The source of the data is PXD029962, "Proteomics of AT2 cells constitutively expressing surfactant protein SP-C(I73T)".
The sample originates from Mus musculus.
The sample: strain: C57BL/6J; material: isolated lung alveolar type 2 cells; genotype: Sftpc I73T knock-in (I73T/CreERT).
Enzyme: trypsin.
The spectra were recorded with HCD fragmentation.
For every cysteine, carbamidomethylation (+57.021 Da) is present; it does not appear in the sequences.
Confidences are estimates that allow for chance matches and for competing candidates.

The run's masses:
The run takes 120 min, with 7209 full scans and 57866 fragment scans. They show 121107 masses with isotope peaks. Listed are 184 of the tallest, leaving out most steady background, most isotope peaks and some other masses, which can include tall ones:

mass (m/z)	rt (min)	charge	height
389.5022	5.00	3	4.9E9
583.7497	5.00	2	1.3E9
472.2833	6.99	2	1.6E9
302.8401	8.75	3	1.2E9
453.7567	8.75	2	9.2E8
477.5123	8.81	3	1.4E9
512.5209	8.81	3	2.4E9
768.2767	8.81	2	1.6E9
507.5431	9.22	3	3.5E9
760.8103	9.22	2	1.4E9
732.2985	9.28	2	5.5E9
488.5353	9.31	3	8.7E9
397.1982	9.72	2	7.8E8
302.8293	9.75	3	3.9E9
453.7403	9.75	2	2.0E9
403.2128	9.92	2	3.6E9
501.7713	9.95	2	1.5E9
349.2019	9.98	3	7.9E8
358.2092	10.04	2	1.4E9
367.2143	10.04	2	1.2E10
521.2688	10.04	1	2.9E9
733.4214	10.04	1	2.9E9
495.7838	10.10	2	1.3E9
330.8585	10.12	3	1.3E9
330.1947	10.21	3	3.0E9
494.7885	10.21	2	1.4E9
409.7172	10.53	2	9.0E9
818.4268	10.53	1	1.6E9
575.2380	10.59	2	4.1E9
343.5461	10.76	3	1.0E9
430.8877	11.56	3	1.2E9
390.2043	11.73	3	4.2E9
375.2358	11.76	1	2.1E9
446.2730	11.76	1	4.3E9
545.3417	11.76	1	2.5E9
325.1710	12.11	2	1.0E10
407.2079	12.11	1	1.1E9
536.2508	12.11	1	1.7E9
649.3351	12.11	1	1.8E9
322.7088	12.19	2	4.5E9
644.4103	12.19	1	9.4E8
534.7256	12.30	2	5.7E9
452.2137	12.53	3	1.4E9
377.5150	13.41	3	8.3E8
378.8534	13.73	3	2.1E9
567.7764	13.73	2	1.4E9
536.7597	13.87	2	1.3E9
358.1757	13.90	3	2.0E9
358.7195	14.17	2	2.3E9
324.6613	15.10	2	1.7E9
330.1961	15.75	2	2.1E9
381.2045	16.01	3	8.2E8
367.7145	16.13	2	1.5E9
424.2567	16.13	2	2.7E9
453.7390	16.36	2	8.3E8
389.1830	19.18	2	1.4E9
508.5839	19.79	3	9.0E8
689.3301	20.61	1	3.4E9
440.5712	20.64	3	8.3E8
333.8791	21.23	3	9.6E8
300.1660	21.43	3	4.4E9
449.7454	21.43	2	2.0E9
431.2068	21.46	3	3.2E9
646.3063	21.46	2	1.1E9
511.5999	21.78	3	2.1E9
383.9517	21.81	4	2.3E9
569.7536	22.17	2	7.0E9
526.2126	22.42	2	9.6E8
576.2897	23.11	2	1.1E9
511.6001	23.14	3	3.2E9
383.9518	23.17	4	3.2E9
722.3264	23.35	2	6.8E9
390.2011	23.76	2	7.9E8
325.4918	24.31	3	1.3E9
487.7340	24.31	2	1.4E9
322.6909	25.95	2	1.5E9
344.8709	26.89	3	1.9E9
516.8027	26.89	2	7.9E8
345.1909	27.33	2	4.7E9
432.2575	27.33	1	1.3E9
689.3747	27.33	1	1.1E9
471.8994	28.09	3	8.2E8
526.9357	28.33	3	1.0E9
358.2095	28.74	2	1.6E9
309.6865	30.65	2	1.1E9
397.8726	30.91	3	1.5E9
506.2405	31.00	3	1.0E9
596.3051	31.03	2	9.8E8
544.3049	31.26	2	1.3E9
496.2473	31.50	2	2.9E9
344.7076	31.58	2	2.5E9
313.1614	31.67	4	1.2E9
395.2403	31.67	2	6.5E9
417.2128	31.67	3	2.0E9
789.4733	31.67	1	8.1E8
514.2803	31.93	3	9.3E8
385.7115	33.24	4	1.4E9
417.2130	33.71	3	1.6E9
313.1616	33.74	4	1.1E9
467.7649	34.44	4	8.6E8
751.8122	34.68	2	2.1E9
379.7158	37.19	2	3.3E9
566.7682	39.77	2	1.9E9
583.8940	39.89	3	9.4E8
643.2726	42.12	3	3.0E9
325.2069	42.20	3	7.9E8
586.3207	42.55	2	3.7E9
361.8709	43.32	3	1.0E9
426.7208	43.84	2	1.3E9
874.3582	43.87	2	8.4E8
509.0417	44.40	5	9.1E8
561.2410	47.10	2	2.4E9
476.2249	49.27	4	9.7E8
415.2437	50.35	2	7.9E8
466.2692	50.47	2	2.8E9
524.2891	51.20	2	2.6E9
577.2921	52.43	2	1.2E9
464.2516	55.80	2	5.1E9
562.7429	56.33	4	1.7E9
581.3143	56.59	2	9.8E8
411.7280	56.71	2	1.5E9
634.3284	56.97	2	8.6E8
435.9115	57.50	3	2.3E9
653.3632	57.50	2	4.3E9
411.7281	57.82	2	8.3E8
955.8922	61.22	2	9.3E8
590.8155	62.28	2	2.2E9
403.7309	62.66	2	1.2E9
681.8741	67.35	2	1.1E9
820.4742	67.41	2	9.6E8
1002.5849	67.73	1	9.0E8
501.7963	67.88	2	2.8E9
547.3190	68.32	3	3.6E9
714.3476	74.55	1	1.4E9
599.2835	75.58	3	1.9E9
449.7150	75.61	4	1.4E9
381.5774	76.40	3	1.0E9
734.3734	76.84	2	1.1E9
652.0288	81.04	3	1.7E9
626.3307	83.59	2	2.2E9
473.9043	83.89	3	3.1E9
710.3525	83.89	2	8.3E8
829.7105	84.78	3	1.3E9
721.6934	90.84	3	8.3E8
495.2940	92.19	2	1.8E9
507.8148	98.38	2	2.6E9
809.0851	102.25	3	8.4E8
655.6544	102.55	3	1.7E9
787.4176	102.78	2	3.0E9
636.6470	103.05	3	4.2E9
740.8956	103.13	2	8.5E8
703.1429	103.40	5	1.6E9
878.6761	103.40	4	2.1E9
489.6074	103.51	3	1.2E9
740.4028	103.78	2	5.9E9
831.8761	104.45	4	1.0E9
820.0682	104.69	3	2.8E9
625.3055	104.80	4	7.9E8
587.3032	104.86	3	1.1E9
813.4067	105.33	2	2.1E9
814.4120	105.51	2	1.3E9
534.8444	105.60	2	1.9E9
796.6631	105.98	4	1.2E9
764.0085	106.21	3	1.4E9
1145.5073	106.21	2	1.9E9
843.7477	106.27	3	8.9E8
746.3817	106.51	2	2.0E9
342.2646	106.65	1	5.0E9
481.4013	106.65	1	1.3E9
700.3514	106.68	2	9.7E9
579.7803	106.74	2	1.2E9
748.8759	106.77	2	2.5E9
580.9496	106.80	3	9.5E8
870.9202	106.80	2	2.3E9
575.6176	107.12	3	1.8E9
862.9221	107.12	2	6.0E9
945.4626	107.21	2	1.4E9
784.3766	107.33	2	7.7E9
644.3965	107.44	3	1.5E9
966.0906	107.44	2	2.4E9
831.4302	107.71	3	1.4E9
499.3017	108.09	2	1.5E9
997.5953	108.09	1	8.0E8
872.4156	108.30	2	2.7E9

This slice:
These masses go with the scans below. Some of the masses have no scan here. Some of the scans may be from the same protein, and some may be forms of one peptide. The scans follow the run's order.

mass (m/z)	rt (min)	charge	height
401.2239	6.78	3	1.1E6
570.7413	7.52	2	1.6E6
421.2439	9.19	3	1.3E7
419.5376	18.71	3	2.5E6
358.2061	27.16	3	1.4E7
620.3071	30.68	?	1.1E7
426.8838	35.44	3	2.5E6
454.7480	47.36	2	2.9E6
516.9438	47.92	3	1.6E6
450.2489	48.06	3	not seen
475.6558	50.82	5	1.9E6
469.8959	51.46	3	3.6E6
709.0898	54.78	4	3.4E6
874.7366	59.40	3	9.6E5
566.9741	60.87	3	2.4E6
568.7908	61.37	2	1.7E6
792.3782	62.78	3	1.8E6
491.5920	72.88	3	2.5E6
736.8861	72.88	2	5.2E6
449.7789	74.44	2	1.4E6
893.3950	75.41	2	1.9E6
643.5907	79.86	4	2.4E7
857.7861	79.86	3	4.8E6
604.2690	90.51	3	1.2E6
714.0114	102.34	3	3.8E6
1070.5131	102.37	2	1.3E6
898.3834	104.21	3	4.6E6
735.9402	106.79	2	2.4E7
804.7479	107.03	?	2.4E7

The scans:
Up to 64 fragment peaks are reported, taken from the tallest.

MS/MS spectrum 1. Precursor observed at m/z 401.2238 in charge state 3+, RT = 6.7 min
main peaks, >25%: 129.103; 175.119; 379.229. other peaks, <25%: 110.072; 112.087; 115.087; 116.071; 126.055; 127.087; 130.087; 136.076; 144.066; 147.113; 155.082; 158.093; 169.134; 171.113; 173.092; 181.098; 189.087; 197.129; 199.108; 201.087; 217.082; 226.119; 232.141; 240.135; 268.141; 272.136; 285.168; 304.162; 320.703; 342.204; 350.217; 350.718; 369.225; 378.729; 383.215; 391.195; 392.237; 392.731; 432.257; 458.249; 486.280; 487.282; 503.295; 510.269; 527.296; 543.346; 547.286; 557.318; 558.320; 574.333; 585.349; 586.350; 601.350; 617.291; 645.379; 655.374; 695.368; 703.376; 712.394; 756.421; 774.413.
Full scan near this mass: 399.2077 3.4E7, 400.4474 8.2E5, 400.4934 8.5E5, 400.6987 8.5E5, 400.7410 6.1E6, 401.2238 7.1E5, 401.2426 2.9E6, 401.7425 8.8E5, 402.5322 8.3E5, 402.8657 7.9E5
Leading candidate: VKAEAEAAREK
Match probability: 90%
Fragment annotation:
Imm-R-NH3: 112.087
y1-H2O: 129.103
y1-NH3: 130.087
y1: 147.113
y3: 432.257
y4: 503.295
y5: 574.333
y6: 703.376
y7: 774.413

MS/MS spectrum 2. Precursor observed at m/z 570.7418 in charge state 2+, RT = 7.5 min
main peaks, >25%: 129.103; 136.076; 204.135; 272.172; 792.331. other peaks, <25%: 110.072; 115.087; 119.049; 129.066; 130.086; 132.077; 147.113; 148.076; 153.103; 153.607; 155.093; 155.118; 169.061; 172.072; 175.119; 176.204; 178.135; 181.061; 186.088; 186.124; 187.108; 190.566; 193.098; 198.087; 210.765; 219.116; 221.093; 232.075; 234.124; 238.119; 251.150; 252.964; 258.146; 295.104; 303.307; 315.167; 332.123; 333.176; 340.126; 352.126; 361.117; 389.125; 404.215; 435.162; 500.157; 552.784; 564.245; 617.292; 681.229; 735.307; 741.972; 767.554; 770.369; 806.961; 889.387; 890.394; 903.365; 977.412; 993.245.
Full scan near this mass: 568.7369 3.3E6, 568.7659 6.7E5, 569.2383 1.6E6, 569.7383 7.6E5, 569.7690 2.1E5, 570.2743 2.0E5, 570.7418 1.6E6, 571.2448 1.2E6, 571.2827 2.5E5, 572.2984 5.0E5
Leading candidate: YGQGGNCAEGK
Match probability: 99%
Fragment annotation:
y1-H2O: 129.103
y1-NH3: 130.086
Imm-Y: 136.076
y1: 147.113
GN internal: 172.072
GQ internal: 186.088
y2-H2O: 186.124
y2-NH3: 187.108
a2: 193.098
y2: 204.135
b2: 221.093
CA internal: 232.075
y3-H2O: 315.167
b3-NH3: 332.123
y3: 333.176
CAE internal: 361.117
GGNC internal: 389.125
y4: 404.215
y5: 564.245
y7: 735.307
y8: 792.331
y9-NH3: 903.365
y10: 977.412

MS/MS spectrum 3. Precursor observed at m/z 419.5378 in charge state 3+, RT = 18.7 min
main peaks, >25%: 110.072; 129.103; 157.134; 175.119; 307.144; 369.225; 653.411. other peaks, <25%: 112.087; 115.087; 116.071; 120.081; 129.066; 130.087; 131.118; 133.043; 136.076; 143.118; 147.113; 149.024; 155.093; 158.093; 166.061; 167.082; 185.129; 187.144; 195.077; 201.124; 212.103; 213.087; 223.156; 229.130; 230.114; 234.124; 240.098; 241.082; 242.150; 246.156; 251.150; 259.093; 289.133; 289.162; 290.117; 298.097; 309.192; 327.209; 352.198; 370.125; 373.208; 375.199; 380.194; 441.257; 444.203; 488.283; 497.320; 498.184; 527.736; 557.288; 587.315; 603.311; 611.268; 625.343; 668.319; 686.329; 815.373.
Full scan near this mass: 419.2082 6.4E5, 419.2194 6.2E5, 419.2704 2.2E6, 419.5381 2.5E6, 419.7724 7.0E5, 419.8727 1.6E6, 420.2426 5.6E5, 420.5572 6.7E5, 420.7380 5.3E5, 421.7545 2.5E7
Leading candidate: ALQEEELHCK
Match probability: 99%
Fragment annotation:
Imm-H: 110.072
y1-H2O: 129.103
y1-NH3: 130.087
Imm-C(cam): 133.043
y1: 147.113
a2: 157.134
b2: 185.129
y2-H2O: 289.133
y2-NH3: 290.117
y2: 307.144
ELH internal: 380.194
y3: 444.203
y8-H2O(2+): 527.736
y4: 557.288
y5-H2O: 668.319
y5: 686.329
y6: 815.373

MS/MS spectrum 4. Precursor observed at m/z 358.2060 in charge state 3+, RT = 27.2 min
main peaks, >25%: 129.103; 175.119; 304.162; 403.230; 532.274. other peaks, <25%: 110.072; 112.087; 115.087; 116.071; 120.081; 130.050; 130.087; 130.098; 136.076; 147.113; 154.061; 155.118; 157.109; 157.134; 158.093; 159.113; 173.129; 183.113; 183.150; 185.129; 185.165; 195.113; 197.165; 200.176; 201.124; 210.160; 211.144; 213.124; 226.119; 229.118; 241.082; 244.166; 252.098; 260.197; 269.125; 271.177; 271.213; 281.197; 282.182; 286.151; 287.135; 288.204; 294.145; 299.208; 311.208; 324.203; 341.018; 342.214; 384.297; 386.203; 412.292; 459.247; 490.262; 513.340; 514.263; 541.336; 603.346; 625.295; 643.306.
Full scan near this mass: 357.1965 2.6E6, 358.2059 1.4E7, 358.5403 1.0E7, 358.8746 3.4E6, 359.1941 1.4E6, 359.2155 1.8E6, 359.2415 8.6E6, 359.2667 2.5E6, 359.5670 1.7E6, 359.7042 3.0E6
Leading candidate: KVALEEVER
Match probability: 99%
Fragment annotation:
Imm-R-NH3: 112.087
y1-H2O: 157.109
AL-CO internal: 157.134
y1-NH3: 158.093
y1: 175.119
AL internal: 185.129
a2: 200.176
EV-CO internal: 201.124
b2-H2O: 210.160
b2-NH3: 211.144
EV internal: 229.118
a3: 271.213
b3-H2O: 281.197
b3-NH3: 282.182
y2-H2O: 286.151
y2-NH3: 287.135
b3: 299.208
y2: 304.162
a4: 384.297
y3-NH3: 386.203
y3: 403.230
b4: 412.292
a5: 513.340
y4-H2O: 514.263
y4: 532.274
b5: 541.336
y5-H2O: 643.306

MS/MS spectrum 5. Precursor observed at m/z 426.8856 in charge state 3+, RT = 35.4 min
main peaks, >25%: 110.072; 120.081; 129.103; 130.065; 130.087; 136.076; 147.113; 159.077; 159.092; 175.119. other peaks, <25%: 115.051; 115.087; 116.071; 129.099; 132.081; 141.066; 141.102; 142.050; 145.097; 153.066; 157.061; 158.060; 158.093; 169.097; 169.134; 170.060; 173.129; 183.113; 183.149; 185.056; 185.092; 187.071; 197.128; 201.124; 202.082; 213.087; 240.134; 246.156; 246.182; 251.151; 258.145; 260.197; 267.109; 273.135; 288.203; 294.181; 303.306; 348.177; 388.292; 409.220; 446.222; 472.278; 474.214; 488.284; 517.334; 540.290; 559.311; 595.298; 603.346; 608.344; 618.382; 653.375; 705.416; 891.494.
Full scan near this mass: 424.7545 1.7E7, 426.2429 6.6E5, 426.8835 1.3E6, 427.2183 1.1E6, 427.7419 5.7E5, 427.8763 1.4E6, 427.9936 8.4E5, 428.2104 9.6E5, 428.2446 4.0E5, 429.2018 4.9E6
Leading candidate: DASNWSTEKLK
Match probability: 99%
Fragment annotation:
y1-H2O: 129.103
y1-NH3: 130.087
y1: 147.113
a2: 159.077
Imm-W: 159.092
b2: 187.071
y2: 260.197
y3: 388.292
STEK internal: 446.222
TEKL internal: 472.278
y4: 517.334
y5: 618.382
y6: 705.416
y7: 891.494

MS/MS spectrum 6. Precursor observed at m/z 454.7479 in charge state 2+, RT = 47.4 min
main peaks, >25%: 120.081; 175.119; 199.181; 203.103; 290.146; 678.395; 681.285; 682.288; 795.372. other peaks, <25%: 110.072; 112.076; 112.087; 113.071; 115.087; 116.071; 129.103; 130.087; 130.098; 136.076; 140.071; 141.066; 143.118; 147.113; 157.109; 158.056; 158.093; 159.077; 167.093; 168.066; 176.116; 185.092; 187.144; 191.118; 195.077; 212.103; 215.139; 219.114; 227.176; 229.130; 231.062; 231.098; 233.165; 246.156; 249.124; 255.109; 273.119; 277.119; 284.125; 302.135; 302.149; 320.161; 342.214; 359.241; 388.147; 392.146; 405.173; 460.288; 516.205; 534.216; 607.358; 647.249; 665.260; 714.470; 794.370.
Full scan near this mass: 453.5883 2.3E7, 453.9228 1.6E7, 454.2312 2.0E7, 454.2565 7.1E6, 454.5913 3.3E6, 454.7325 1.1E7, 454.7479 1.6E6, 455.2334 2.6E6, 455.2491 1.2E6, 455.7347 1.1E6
Leading candidate: TEAFTIAR
Match probability: 99%
Fragment annotation:
Imm-R-NH3: 112.087
Imm-F: 120.081
y1-H2O: 157.109
y1-NH3: 158.093
y1: 175.119
a2: 203.103
y2-NH3: 229.130
b2: 231.098
y2: 246.156
b3-H2O: 284.125
b3: 302.135
AFT-H2O internal: 302.149
AFT internal: 320.161
y3-NH3: 342.214
y3: 359.241
y4: 460.288
y5: 607.358
y6: 678.395
Apparently also in the isolation window: IIFEDDR (2+, m/z 454.23): b2 227.176, y2 290.146, y3 405.173, y4 534.216, y5 681.285, y6 794.370

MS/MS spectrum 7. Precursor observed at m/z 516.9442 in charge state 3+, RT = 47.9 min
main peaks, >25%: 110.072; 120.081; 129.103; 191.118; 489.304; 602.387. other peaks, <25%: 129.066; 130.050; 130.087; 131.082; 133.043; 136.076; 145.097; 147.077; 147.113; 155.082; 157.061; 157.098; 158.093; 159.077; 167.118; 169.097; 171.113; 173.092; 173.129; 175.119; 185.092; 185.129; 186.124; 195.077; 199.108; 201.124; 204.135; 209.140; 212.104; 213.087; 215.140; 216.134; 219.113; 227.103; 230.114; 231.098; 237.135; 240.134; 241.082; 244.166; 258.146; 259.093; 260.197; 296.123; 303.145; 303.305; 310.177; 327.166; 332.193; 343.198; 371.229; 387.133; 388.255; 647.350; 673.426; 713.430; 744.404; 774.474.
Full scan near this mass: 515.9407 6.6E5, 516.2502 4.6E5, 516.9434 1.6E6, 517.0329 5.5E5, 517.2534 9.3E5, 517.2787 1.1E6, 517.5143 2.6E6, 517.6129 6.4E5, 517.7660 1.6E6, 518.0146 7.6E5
Leading candidate: SKEEETATAITQLK
Match probability: 99%
Fragment annotation:
y1-H2O: 129.103
y1-NH3: 130.087
y1: 147.113
b3(2+): 173.092
b2-NH3: 199.108
b2: 216.134
y2: 260.197
b3-H2O: 327.166
ITQ internal: 343.198
y3-NH3: 371.229
y3: 388.255
y4: 489.304
y5: 602.387
y6: 673.426
y7: 774.474

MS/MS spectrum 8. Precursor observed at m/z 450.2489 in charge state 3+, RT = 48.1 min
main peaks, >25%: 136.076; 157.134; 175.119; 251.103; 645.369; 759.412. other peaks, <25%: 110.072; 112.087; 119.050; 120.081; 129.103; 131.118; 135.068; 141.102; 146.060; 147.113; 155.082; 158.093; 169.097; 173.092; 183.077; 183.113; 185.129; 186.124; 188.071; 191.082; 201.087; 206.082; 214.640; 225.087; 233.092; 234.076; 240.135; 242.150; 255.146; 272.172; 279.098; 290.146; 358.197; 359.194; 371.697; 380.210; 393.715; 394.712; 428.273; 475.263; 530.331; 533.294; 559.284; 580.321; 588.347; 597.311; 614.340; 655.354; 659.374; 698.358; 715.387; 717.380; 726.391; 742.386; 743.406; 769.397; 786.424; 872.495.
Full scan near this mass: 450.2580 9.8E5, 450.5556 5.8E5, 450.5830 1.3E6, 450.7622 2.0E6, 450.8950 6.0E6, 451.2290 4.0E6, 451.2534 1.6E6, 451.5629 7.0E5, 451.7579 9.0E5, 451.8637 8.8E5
Leading candidate: VTGTLAATSTAAQR at M+1
Match probability: 30%
Fragment annotation:
Imm-R-NH3: 112.087
y1-NH3: 158.093
y1: 175.119
b2-H2O: 183.113
b3-H2O: 240.135
b4: 359.194
b7: 614.340
b8: 715.387

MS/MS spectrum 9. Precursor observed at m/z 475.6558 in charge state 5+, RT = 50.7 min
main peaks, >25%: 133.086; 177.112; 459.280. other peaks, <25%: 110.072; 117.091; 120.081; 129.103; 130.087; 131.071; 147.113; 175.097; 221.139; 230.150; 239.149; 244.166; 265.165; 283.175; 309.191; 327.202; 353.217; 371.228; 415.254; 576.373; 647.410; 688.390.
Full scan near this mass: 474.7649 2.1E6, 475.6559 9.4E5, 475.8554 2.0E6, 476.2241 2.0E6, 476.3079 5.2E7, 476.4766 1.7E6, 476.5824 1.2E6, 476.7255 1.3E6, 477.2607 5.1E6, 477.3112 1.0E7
Leading candidate: AGGHIAAPRNPEENEAIASITKK
Match probability: 60%
Fragment annotation:
Imm-H: 110.072
y1-H2O: 129.103
y1-NH3: 130.087
y1: 147.113
y5: 576.373
y6: 647.410

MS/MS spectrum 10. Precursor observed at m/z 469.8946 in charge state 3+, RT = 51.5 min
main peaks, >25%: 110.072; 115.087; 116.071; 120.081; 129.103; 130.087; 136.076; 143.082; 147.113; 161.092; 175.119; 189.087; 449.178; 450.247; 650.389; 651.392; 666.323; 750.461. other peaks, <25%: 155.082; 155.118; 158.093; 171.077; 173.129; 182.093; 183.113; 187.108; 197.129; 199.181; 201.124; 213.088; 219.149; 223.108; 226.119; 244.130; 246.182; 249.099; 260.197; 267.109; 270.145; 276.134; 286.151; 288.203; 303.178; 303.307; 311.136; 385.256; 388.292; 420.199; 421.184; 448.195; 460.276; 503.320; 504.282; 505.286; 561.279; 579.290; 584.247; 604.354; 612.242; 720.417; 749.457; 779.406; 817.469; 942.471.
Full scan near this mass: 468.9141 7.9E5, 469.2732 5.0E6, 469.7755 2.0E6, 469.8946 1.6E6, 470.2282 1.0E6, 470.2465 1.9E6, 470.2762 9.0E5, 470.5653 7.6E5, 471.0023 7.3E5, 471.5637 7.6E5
Leading candidate: QAEHYLSEFQR
Match probability: 99%
Fragment annotation:
Imm-H: 110.072
Imm-F: 120.081
Imm-Y: 136.076
y1-NH3: 158.093
y1: 175.119
b2-H2O: 182.093
y2-NH3: 286.151
y2: 303.178
b3-H2O: 311.136
b4-H2O: 448.195
b4-NH3: 449.178
y3: 450.247
y4-H2O: 561.279
y4: 579.290
b5-NH3: 612.242
y5: 666.323
y6: 779.406
y7: 942.471

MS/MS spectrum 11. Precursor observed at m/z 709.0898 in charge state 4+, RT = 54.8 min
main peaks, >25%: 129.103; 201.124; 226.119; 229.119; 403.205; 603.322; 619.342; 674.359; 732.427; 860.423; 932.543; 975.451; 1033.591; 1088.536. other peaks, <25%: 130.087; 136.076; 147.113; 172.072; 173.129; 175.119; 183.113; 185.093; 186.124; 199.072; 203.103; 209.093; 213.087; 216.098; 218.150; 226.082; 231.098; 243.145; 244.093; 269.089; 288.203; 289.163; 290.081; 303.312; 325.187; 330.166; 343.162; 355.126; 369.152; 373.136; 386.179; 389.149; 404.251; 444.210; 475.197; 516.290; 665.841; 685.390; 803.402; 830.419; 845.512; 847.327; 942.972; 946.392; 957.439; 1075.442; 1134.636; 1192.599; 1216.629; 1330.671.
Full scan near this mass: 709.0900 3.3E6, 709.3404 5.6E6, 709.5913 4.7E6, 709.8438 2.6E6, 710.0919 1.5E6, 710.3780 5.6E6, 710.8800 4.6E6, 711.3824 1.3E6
Leading candidate: VENEEGKCEVTEVNKLDGEASINNR
Match probability: 99%
Fragment annotation:
y1: 175.119
GK internal: 186.124
a2: 201.124
TE-CO internal: 203.103
TE-H2O internal: 213.087
EN-CO internal: 216.098
EN-H2O internal: 226.082
b2: 229.119
TE internal: 231.098
NK internal: 243.145
EN internal: 244.093
y2: 289.163
CE internal: 290.081
EVT internal: 330.166
b3: 343.162
ENE-H2O internal: 355.126
ENE internal: 373.136
y3-NH3: 386.179
CEV internal: 389.149
y3: 403.205
EEGK internal: 444.210
EGKC internal: 475.197
y4: 516.290
y5: 603.322
y12(2+): 665.841
y6: 674.359
y7: 803.402
y15(2+): 830.419
y8: 860.423
b8: 946.392
y9-H2O: 957.439
y9: 975.451
b9: 1075.442
y10: 1088.536
y11: 1216.629
y12: 1330.671

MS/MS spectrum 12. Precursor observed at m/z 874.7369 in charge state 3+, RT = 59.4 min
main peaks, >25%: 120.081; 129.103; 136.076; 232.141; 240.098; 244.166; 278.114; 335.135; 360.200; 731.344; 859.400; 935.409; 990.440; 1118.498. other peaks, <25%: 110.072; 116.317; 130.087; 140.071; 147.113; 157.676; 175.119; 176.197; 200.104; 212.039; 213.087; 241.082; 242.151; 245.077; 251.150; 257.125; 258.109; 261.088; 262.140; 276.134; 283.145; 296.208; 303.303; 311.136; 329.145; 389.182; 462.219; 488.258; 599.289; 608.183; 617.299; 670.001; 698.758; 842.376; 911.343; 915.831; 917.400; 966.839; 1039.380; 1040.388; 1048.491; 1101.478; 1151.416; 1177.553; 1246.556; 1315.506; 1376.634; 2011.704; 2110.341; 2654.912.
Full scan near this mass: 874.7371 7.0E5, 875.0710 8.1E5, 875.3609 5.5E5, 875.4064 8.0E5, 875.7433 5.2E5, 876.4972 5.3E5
Leading candidate: KYEEGEQALQEAQQMQNEQQGR
Match probability: 99%
Fragment annotation:
Imm-Y: 136.076
y1: 175.119
y2: 232.141
EQA-H2O internal: 311.136
EQA internal: 329.145
y3: 360.200
y4: 488.258
y5-H2O: 599.289
y5: 617.299
y6: 731.344
y7-NH3: 842.376
y7: 859.400
b8-H2O: 917.400
b8: 935.409
y8: 990.440
b9: 1048.491
y9: 1118.498
y10: 1246.556
b12: 1376.634

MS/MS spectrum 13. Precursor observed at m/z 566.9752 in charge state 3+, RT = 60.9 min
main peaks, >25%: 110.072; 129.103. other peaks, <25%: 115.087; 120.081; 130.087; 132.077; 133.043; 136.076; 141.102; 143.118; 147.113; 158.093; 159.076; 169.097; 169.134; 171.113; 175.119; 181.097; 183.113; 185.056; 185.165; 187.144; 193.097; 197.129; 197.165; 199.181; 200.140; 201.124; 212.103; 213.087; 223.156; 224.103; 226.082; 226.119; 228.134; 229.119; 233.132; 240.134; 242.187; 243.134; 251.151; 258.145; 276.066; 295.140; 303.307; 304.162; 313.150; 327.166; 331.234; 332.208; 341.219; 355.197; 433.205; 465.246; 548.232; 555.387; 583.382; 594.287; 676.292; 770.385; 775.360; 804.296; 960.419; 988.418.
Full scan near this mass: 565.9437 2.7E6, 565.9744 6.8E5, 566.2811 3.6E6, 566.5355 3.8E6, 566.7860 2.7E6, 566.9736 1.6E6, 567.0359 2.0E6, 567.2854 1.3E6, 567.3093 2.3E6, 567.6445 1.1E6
Leading candidate: KILEVVNQVQDEER
Match probability: 90%
Fragment annotation:
y1-NH3: 158.093
b3-H2O(2+): 169.134
y1: 175.119
b2: 242.187
y2: 304.162
y3: 433.205
y4: 548.232
a5: 555.387
b5: 583.382
y5: 676.292
y6: 775.360

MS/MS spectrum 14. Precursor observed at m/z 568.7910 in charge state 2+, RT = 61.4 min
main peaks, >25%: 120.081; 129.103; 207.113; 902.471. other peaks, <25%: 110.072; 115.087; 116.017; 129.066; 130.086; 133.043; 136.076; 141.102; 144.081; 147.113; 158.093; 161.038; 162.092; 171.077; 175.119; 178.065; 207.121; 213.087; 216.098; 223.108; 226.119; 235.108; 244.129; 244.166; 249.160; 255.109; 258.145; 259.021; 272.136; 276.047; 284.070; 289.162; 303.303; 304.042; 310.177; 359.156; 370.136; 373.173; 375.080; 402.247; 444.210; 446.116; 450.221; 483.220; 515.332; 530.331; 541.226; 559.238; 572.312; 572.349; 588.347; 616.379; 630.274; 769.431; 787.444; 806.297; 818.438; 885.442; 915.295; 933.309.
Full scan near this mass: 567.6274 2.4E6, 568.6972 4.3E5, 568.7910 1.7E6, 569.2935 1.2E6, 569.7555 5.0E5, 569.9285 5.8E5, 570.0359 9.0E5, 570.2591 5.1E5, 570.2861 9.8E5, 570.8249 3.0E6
Leading candidate: SFDGNTLLNR
Match probability: 99%
Fragment annotation:
Imm-F: 120.081
y1-NH3: 158.093
y1: 175.119
a2: 207.113
NT internal: 216.098
b2: 235.108
y2-NH3: 272.136
y2: 289.162
y3: 402.247
y4: 515.332
y5: 616.379
y7-H2O: 769.431
y7: 787.444
y8-NH3: 885.442
y8: 902.471

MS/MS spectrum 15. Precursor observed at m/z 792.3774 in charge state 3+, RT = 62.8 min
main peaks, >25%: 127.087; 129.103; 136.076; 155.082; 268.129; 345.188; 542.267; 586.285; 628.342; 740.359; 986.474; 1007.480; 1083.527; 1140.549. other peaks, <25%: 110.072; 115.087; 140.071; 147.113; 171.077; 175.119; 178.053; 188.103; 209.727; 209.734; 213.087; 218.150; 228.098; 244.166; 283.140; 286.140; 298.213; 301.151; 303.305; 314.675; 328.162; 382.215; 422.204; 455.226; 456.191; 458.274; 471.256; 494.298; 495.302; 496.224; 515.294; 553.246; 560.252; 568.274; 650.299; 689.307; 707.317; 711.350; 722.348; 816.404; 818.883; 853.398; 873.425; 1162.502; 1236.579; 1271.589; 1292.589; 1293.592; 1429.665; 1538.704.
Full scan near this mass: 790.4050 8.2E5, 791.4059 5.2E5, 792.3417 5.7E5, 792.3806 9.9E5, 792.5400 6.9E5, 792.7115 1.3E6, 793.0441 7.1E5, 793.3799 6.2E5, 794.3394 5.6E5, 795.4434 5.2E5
Leading candidate: DGIKGDPGPP[Oxidation]GPMGPP[Oxidation]GGMP[Oxidation]GLP[Oxidation]GR
Match probability: 65%
Close rivals: DGIKGDPGP[Oxidation]PGPMGPP[Oxidation]GGMP[Oxidation]GLP[Oxidation]GR (10%)
The peaks do not settle the modification site.
Fragment annotation (top candidate):
PG-CO internal: 127.087
PG internal: 155.082
P[Oxidation]G internal: 171.077
y1: 175.119
DP internal: 213.087
P[Oxidation]GG internal: 228.098
b3-H2O: 268.129
b3: 286.140
KGD internal: 301.151
y6(2+): 314.675
y3-NH3: 328.162
y3: 345.188
PGPP[Oxidation]G internal: 422.204
P[Oxidation]GPMG internal: 456.191
y4: 458.274
b5: 471.256
PP[Oxidation]GPM internal: 496.224
y5: 515.294
y11(2+): 542.267
PP[Oxidation]GPMG internal: 553.246
b6-H2O: 568.274
b6: 586.285
y6: 628.342
b8-H2O: 722.348
b8: 740.359
y8: 816.404
y9: 873.425
y10: 986.474
b11: 1007.480
y11: 1083.527
y12: 1140.549
y13: 1271.589
b14: 1292.589
b14+i: 1293.592
y16: 1538.704

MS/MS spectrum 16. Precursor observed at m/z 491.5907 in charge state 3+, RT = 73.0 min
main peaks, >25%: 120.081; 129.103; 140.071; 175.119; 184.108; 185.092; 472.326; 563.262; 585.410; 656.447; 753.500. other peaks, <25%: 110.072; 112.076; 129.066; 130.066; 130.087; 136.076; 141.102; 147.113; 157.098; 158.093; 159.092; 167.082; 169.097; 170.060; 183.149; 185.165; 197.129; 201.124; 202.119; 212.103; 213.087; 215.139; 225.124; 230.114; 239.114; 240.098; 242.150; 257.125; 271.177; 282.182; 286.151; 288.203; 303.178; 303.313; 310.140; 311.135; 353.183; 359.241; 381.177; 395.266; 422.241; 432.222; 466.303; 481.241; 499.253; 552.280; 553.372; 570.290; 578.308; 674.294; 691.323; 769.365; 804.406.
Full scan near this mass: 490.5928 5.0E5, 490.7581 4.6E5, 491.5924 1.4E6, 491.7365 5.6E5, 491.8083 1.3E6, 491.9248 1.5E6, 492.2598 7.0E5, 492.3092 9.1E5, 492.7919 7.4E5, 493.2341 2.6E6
Leading candidate: ELQQAVLQMEQR
Match probability: 99%
Fragment annotation:
y1-NH3: 158.093
y1: 175.119
a2: 215.139
b2-H2O: 225.124
y2-NH3: 286.151
y2: 303.178
b3-H2O: 353.183
y3: 432.222
b4-H2O: 481.241
b4: 499.253
b5-H2O: 552.280
y4: 563.262
b5: 570.290
y5-NH3: 674.294
y5: 691.323
y6: 804.406
Apparently also in the isolation window: QTPALIAIR (2+, m/z 491.81): b2 230.114, y2 288.203, y3 359.241, y4 472.326, y5 585.410, y6 656.447, y7 753.500

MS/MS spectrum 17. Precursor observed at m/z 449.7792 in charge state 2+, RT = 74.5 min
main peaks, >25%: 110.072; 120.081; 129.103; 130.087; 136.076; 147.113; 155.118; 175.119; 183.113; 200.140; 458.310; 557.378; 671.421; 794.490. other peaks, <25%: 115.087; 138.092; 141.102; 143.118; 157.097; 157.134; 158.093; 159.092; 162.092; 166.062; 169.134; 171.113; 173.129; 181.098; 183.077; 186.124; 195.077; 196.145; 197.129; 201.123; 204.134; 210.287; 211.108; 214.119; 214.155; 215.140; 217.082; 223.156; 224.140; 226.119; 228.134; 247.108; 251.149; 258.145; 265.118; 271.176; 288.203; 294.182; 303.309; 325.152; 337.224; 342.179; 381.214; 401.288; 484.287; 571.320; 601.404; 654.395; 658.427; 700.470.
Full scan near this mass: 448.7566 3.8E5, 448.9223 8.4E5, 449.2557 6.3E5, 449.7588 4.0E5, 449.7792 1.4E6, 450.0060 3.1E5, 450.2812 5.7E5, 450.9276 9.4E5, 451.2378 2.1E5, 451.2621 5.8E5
Leading candidate: NLNVGILR
Match probability: 99%
Fragment annotation:
y1-NH3: 158.093
y1: 175.119
a2: 200.140
b2-NH3: 211.108
b2: 228.134
y2-NH3: 271.176
y2: 288.203
b3-NH3: 325.152
b3: 342.179
y3: 401.288
y4: 458.310
y5: 557.378
y6-NH3: 654.395
y6: 671.421

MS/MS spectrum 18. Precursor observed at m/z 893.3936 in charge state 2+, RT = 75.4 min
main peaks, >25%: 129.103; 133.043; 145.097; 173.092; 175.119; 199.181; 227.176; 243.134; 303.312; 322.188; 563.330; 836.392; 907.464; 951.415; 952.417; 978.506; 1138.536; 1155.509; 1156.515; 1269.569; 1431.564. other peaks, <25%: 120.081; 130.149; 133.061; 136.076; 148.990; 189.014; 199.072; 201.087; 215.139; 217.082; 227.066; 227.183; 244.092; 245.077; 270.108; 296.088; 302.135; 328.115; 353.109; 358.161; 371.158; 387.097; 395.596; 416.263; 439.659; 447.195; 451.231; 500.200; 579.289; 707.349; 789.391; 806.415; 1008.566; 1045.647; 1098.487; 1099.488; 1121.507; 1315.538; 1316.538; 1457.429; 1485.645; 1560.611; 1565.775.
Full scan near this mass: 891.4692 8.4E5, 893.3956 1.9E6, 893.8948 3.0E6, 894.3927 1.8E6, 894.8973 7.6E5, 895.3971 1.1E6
Leading candidate: ILEDCGFDEQQEFR
Match probability: 99%
Fragment annotation:
Imm-F: 120.081
Imm-C(cam): 133.043
y1: 175.119
a2: 199.181
b2: 227.176
y2: 322.188
LED internal: 358.161
y3: 451.231
y4: 579.289
y5: 707.349
y6: 836.392
y7: 951.415
y8: 1098.487
y9: 1155.509
y10: 1315.538

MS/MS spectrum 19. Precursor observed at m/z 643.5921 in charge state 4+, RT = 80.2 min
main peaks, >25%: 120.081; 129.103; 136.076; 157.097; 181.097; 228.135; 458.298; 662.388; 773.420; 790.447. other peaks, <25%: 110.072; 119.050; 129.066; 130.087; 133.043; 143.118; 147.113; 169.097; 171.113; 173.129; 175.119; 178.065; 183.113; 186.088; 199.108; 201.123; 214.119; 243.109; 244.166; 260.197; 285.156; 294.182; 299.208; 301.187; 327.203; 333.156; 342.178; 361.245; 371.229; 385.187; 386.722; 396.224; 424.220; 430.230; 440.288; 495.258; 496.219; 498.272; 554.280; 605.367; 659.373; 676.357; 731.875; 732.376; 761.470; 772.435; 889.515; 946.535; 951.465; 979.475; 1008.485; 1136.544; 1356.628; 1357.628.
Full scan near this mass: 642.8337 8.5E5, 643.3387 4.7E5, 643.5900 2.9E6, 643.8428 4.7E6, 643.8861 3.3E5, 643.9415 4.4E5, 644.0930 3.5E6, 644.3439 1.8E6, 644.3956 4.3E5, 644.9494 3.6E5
Leading candidate: VGAVNADKHQSLGGQYGVQGFPTIK
Match probability: 99%
Fragment annotation:
Imm-H: 110.072
Imm-F: 120.081
GA internal: 129.066
a2: 129.103
y1-NH3: 130.087
Imm-Y: 136.076
AV-CO internal: 143.118
y1: 147.113
b2: 157.097
AV internal: 171.113
SL-CO internal: 173.129
PT-H2O internal: 181.097
SL-H2O internal: 183.113
NA internal: 186.088
PT internal: 199.108
SL internal: 201.123
VN internal: 214.119
b3: 228.135
GGQ internal: 243.109
y2: 260.197
AVN internal: 285.156
y5-H2O(2+): 294.182
a4: 299.208
b4: 327.203
QGF internal: 333.156
GAVN internal: 342.178
y3: 361.245
y7-H2O(2+): 386.722
b5-NH3: 424.220
y4-H2O: 440.288
y4: 458.298
b6-NH3: 495.258
b11(2+): 554.280
y5: 605.367
y6: 662.388
y13(2+): 676.357
b15(2+): 731.875
b15(2+)+i: 732.376
y7-H2O: 772.435
y7-NH3: 773.420
y7: 790.447
y8: 889.515
y9: 946.535

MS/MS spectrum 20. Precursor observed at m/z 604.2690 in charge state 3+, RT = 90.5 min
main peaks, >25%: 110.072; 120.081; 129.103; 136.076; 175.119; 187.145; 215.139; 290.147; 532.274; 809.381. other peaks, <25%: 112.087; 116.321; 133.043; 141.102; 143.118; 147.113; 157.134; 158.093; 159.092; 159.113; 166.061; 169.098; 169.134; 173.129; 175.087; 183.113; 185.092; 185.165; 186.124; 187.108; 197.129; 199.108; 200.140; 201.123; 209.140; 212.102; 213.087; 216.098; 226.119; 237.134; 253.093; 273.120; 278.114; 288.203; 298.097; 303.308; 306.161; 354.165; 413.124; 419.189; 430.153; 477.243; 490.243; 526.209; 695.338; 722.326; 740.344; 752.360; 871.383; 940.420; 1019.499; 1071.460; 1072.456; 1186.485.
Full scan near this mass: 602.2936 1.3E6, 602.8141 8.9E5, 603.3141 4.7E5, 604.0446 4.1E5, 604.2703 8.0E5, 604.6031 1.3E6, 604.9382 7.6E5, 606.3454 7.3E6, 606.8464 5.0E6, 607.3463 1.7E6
Leading candidate: TLLCHDMMGGYLEDR
Match probability: 99%
Fragment annotation:
Imm-H: 110.072
Imm-R-NH3: 112.087
Imm-C(cam): 133.043
Imm-Y: 136.076
y1-NH3: 158.093
y1: 175.119
a2: 187.145
b2-H2O: 197.129
b2: 215.139
HD internal: 253.093
y2-NH3: 273.120
GGY internal: 278.114
y2: 290.147
CH internal: 298.097
CHD internal: 413.124
y3: 419.189
LCHD internal: 526.209
y4: 532.274
y5: 695.338
b6-H2O: 722.326
b6: 740.344
y6: 752.360
y7: 809.381
b7: 871.383
y8: 940.420
y9: 1071.460
y9+i: 1072.456
y10: 1186.485

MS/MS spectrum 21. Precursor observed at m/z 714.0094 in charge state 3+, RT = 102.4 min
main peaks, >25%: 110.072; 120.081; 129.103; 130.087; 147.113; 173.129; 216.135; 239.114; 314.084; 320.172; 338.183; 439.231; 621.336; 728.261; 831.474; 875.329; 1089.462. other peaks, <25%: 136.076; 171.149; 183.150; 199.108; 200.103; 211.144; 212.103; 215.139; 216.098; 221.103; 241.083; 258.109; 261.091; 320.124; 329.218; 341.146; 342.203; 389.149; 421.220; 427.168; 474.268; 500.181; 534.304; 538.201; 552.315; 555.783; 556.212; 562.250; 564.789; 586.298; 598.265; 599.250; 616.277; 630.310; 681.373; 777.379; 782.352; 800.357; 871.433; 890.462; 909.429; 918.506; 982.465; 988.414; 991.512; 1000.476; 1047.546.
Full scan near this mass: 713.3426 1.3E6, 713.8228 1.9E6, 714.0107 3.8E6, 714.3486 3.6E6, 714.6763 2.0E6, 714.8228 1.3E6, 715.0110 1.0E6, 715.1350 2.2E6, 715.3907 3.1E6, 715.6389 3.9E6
Leading candidate: QSSMTVMEAQESPLFNNVK
Match probability: 90%
Fragment annotation:
Imm-F: 120.081
y1-H2O: 129.103
y1-NH3: 130.087
y1: 147.113
b2: 216.098
y4: 474.268
b6-H2O: 616.277
y5: 621.336
y7: 831.474
y8: 918.506
y9: 1047.546

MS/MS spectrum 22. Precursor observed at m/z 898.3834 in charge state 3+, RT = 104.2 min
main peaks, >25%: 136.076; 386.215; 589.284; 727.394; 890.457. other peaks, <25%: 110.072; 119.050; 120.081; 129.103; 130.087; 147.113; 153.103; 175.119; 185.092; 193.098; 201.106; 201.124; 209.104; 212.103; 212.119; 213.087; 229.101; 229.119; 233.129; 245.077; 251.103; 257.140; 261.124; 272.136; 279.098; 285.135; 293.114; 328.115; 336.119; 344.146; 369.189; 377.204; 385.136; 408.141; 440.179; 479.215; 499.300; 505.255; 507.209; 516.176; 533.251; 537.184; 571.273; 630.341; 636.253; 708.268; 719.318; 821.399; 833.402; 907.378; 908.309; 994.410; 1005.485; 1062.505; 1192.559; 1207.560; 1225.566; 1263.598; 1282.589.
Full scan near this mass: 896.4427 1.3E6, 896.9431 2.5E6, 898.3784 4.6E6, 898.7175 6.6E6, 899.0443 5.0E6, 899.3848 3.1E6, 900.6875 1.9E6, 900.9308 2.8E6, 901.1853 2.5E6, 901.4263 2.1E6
Leading candidate: VEDYEPYPDDGMGYGDYPMLPNR
Match probability: 99%
Fragment annotation:
Imm-Y: 136.076
y1: 175.119
PD-CO internal: 185.092
PM-CO internal: 201.106
a2: 201.124
PN internal: 212.103
PD internal: 213.087
PM internal: 229.101
b2: 229.119
PY-CO internal: 233.129
ED internal: 245.077
DY-CO internal: 251.103
PY internal: 261.124
y2-NH3: 272.136
DY internal: 279.098
YE internal: 293.114
PDD internal: 328.115
YGD internal: 336.119
b3: 344.146
y3-NH3: 369.189
PDDG internal: 385.136
y3: 386.215
EDY internal: 408.141
a4: 479.215
y4: 499.300
b4: 507.209
PDDGM internal: 516.176
EDYE internal: 537.184
y5: 630.341
b5: 636.253
y6: 727.394
y7: 890.457
y8: 1005.485
y9: 1062.505
y10-H2O: 1207.560
y10: 1225.566
y11: 1282.589

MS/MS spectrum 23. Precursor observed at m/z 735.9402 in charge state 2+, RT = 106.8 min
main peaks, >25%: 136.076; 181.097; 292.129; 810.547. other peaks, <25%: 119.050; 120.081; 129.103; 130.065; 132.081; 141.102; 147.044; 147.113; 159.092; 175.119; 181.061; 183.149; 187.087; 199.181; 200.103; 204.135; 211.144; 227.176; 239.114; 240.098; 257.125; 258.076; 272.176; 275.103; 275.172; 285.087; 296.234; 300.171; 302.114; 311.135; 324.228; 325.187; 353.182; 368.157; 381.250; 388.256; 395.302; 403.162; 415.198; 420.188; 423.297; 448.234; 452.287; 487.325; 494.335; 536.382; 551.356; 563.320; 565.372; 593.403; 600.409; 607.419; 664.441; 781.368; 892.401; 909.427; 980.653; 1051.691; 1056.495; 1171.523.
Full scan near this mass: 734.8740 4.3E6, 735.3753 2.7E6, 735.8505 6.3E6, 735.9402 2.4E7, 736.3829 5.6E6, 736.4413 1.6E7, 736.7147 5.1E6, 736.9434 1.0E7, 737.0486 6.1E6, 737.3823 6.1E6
Leading candidate: YQQAGLPLIVLAGK
Match probability: 99%
Fragment annotation:
y1-H2O: 129.103
Imm-Y: 136.076
y1: 147.113
y2: 204.135
QAG internal: 257.125
b2-NH3: 275.103
y3: 275.172
b2: 292.129
LPL internal: 324.228
GLPL internal: 381.250
y4: 388.256
b3-NH3: 403.162
b3: 420.188
PLIV internal: 423.297
y5: 487.325
PLIVL internal: 536.382
y6: 600.409
PLIVLA internal: 607.419
y8: 810.547
y10: 980.653
y11: 1051.691

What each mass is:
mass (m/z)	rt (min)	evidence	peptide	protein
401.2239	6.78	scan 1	VKAEAEAAREK	Plec
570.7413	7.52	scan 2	YGQGGNCAEGK	Scrn3
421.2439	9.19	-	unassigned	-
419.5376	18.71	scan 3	ALQEEELHCK	Cep128
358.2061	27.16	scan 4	KVALEEVER	Plec
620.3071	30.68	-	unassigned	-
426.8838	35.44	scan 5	DASNWSTEKLK	Ahsa1
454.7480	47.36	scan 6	TEAFTIAR	Abcd1
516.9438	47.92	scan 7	SKEEETATAITQLK	Cep128
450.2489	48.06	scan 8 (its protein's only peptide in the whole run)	VTGTLAATSTAAQR at M+1 (only a guess)	Npas3, if the peptide is right (rests on one peptide)
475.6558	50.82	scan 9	AGGHIAAPRNPEENEAIASITKK (uncertain)	Sftpa1, if the peptide is right
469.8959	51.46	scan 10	QAEHYLSEFQR	Cep128
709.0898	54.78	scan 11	VENEEGKCEVTEVNKLDGEASINNR	Ahsa1
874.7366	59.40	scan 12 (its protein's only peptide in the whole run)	KYEEGEQALQEAQQMQNEQQGR	Fbf1 (rests on one peptide)
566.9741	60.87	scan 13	KILEVVNQVQDEER	Endod1
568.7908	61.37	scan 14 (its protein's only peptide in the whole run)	SFDGNTLLNR	Ptpn12 (rests on one peptide)
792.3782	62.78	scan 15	DGIKGDPGPP[Oxidation]GPMGPP[Oxidation]GGMP[Oxidation]GLP[Oxidation]GR (uncertain)	Sftpa1, if the peptide is right
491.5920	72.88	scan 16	ELQQAVLQMEQR	Nucb1
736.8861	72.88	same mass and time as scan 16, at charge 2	ELQQAVLQMEQR	Nucb1
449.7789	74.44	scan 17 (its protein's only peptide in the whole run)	NLNVGILR	Irak4 (rests on one peptide)
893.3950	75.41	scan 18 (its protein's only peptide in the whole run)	ILEDCGFDEQQEFR	Tbc1d4 (rests on one peptide)
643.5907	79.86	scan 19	VGAVNADKHQSLGGQYGVQGFPTIK	Pdia6
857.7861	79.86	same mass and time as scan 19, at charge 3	VGAVNADKHQSLGGQYGVQGFPTIK	Pdia6
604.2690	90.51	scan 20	TLLCHDMMGGYLEDR	Engase
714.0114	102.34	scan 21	QSSMTVMEAQESPLFNNVK	Vps25
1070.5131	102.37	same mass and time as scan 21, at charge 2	QSSMTVMEAQESPLFNNVK	Vps25
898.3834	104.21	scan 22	VEDYEPYPDDGMGYGDYPMLPNR	Ndufb8
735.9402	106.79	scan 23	YQQAGLPLIVLAGK	Aco1
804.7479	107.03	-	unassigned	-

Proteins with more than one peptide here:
- Scans 1 and 4: 2 peptides of Plectin (Plec, Q9QXS1). These scans cover residues 1666-1676 and 2150-2158 of its 4691 residues.
- Scans 3, 7 and 10: 3 peptides of Centrosomal protein of 128 kDa (Cep128, Q8BI22). These scans cover residues 456-466, 553-562 and 673-686 of its 1102 residues.
- Scans 5 and 11: 2 peptides of Activator of 90 kDa heat shock protein ATPase homolog 1 (Ahsa1, Q8BK64). These scans cover residues 31-41 and 49-73 of its 338 residues.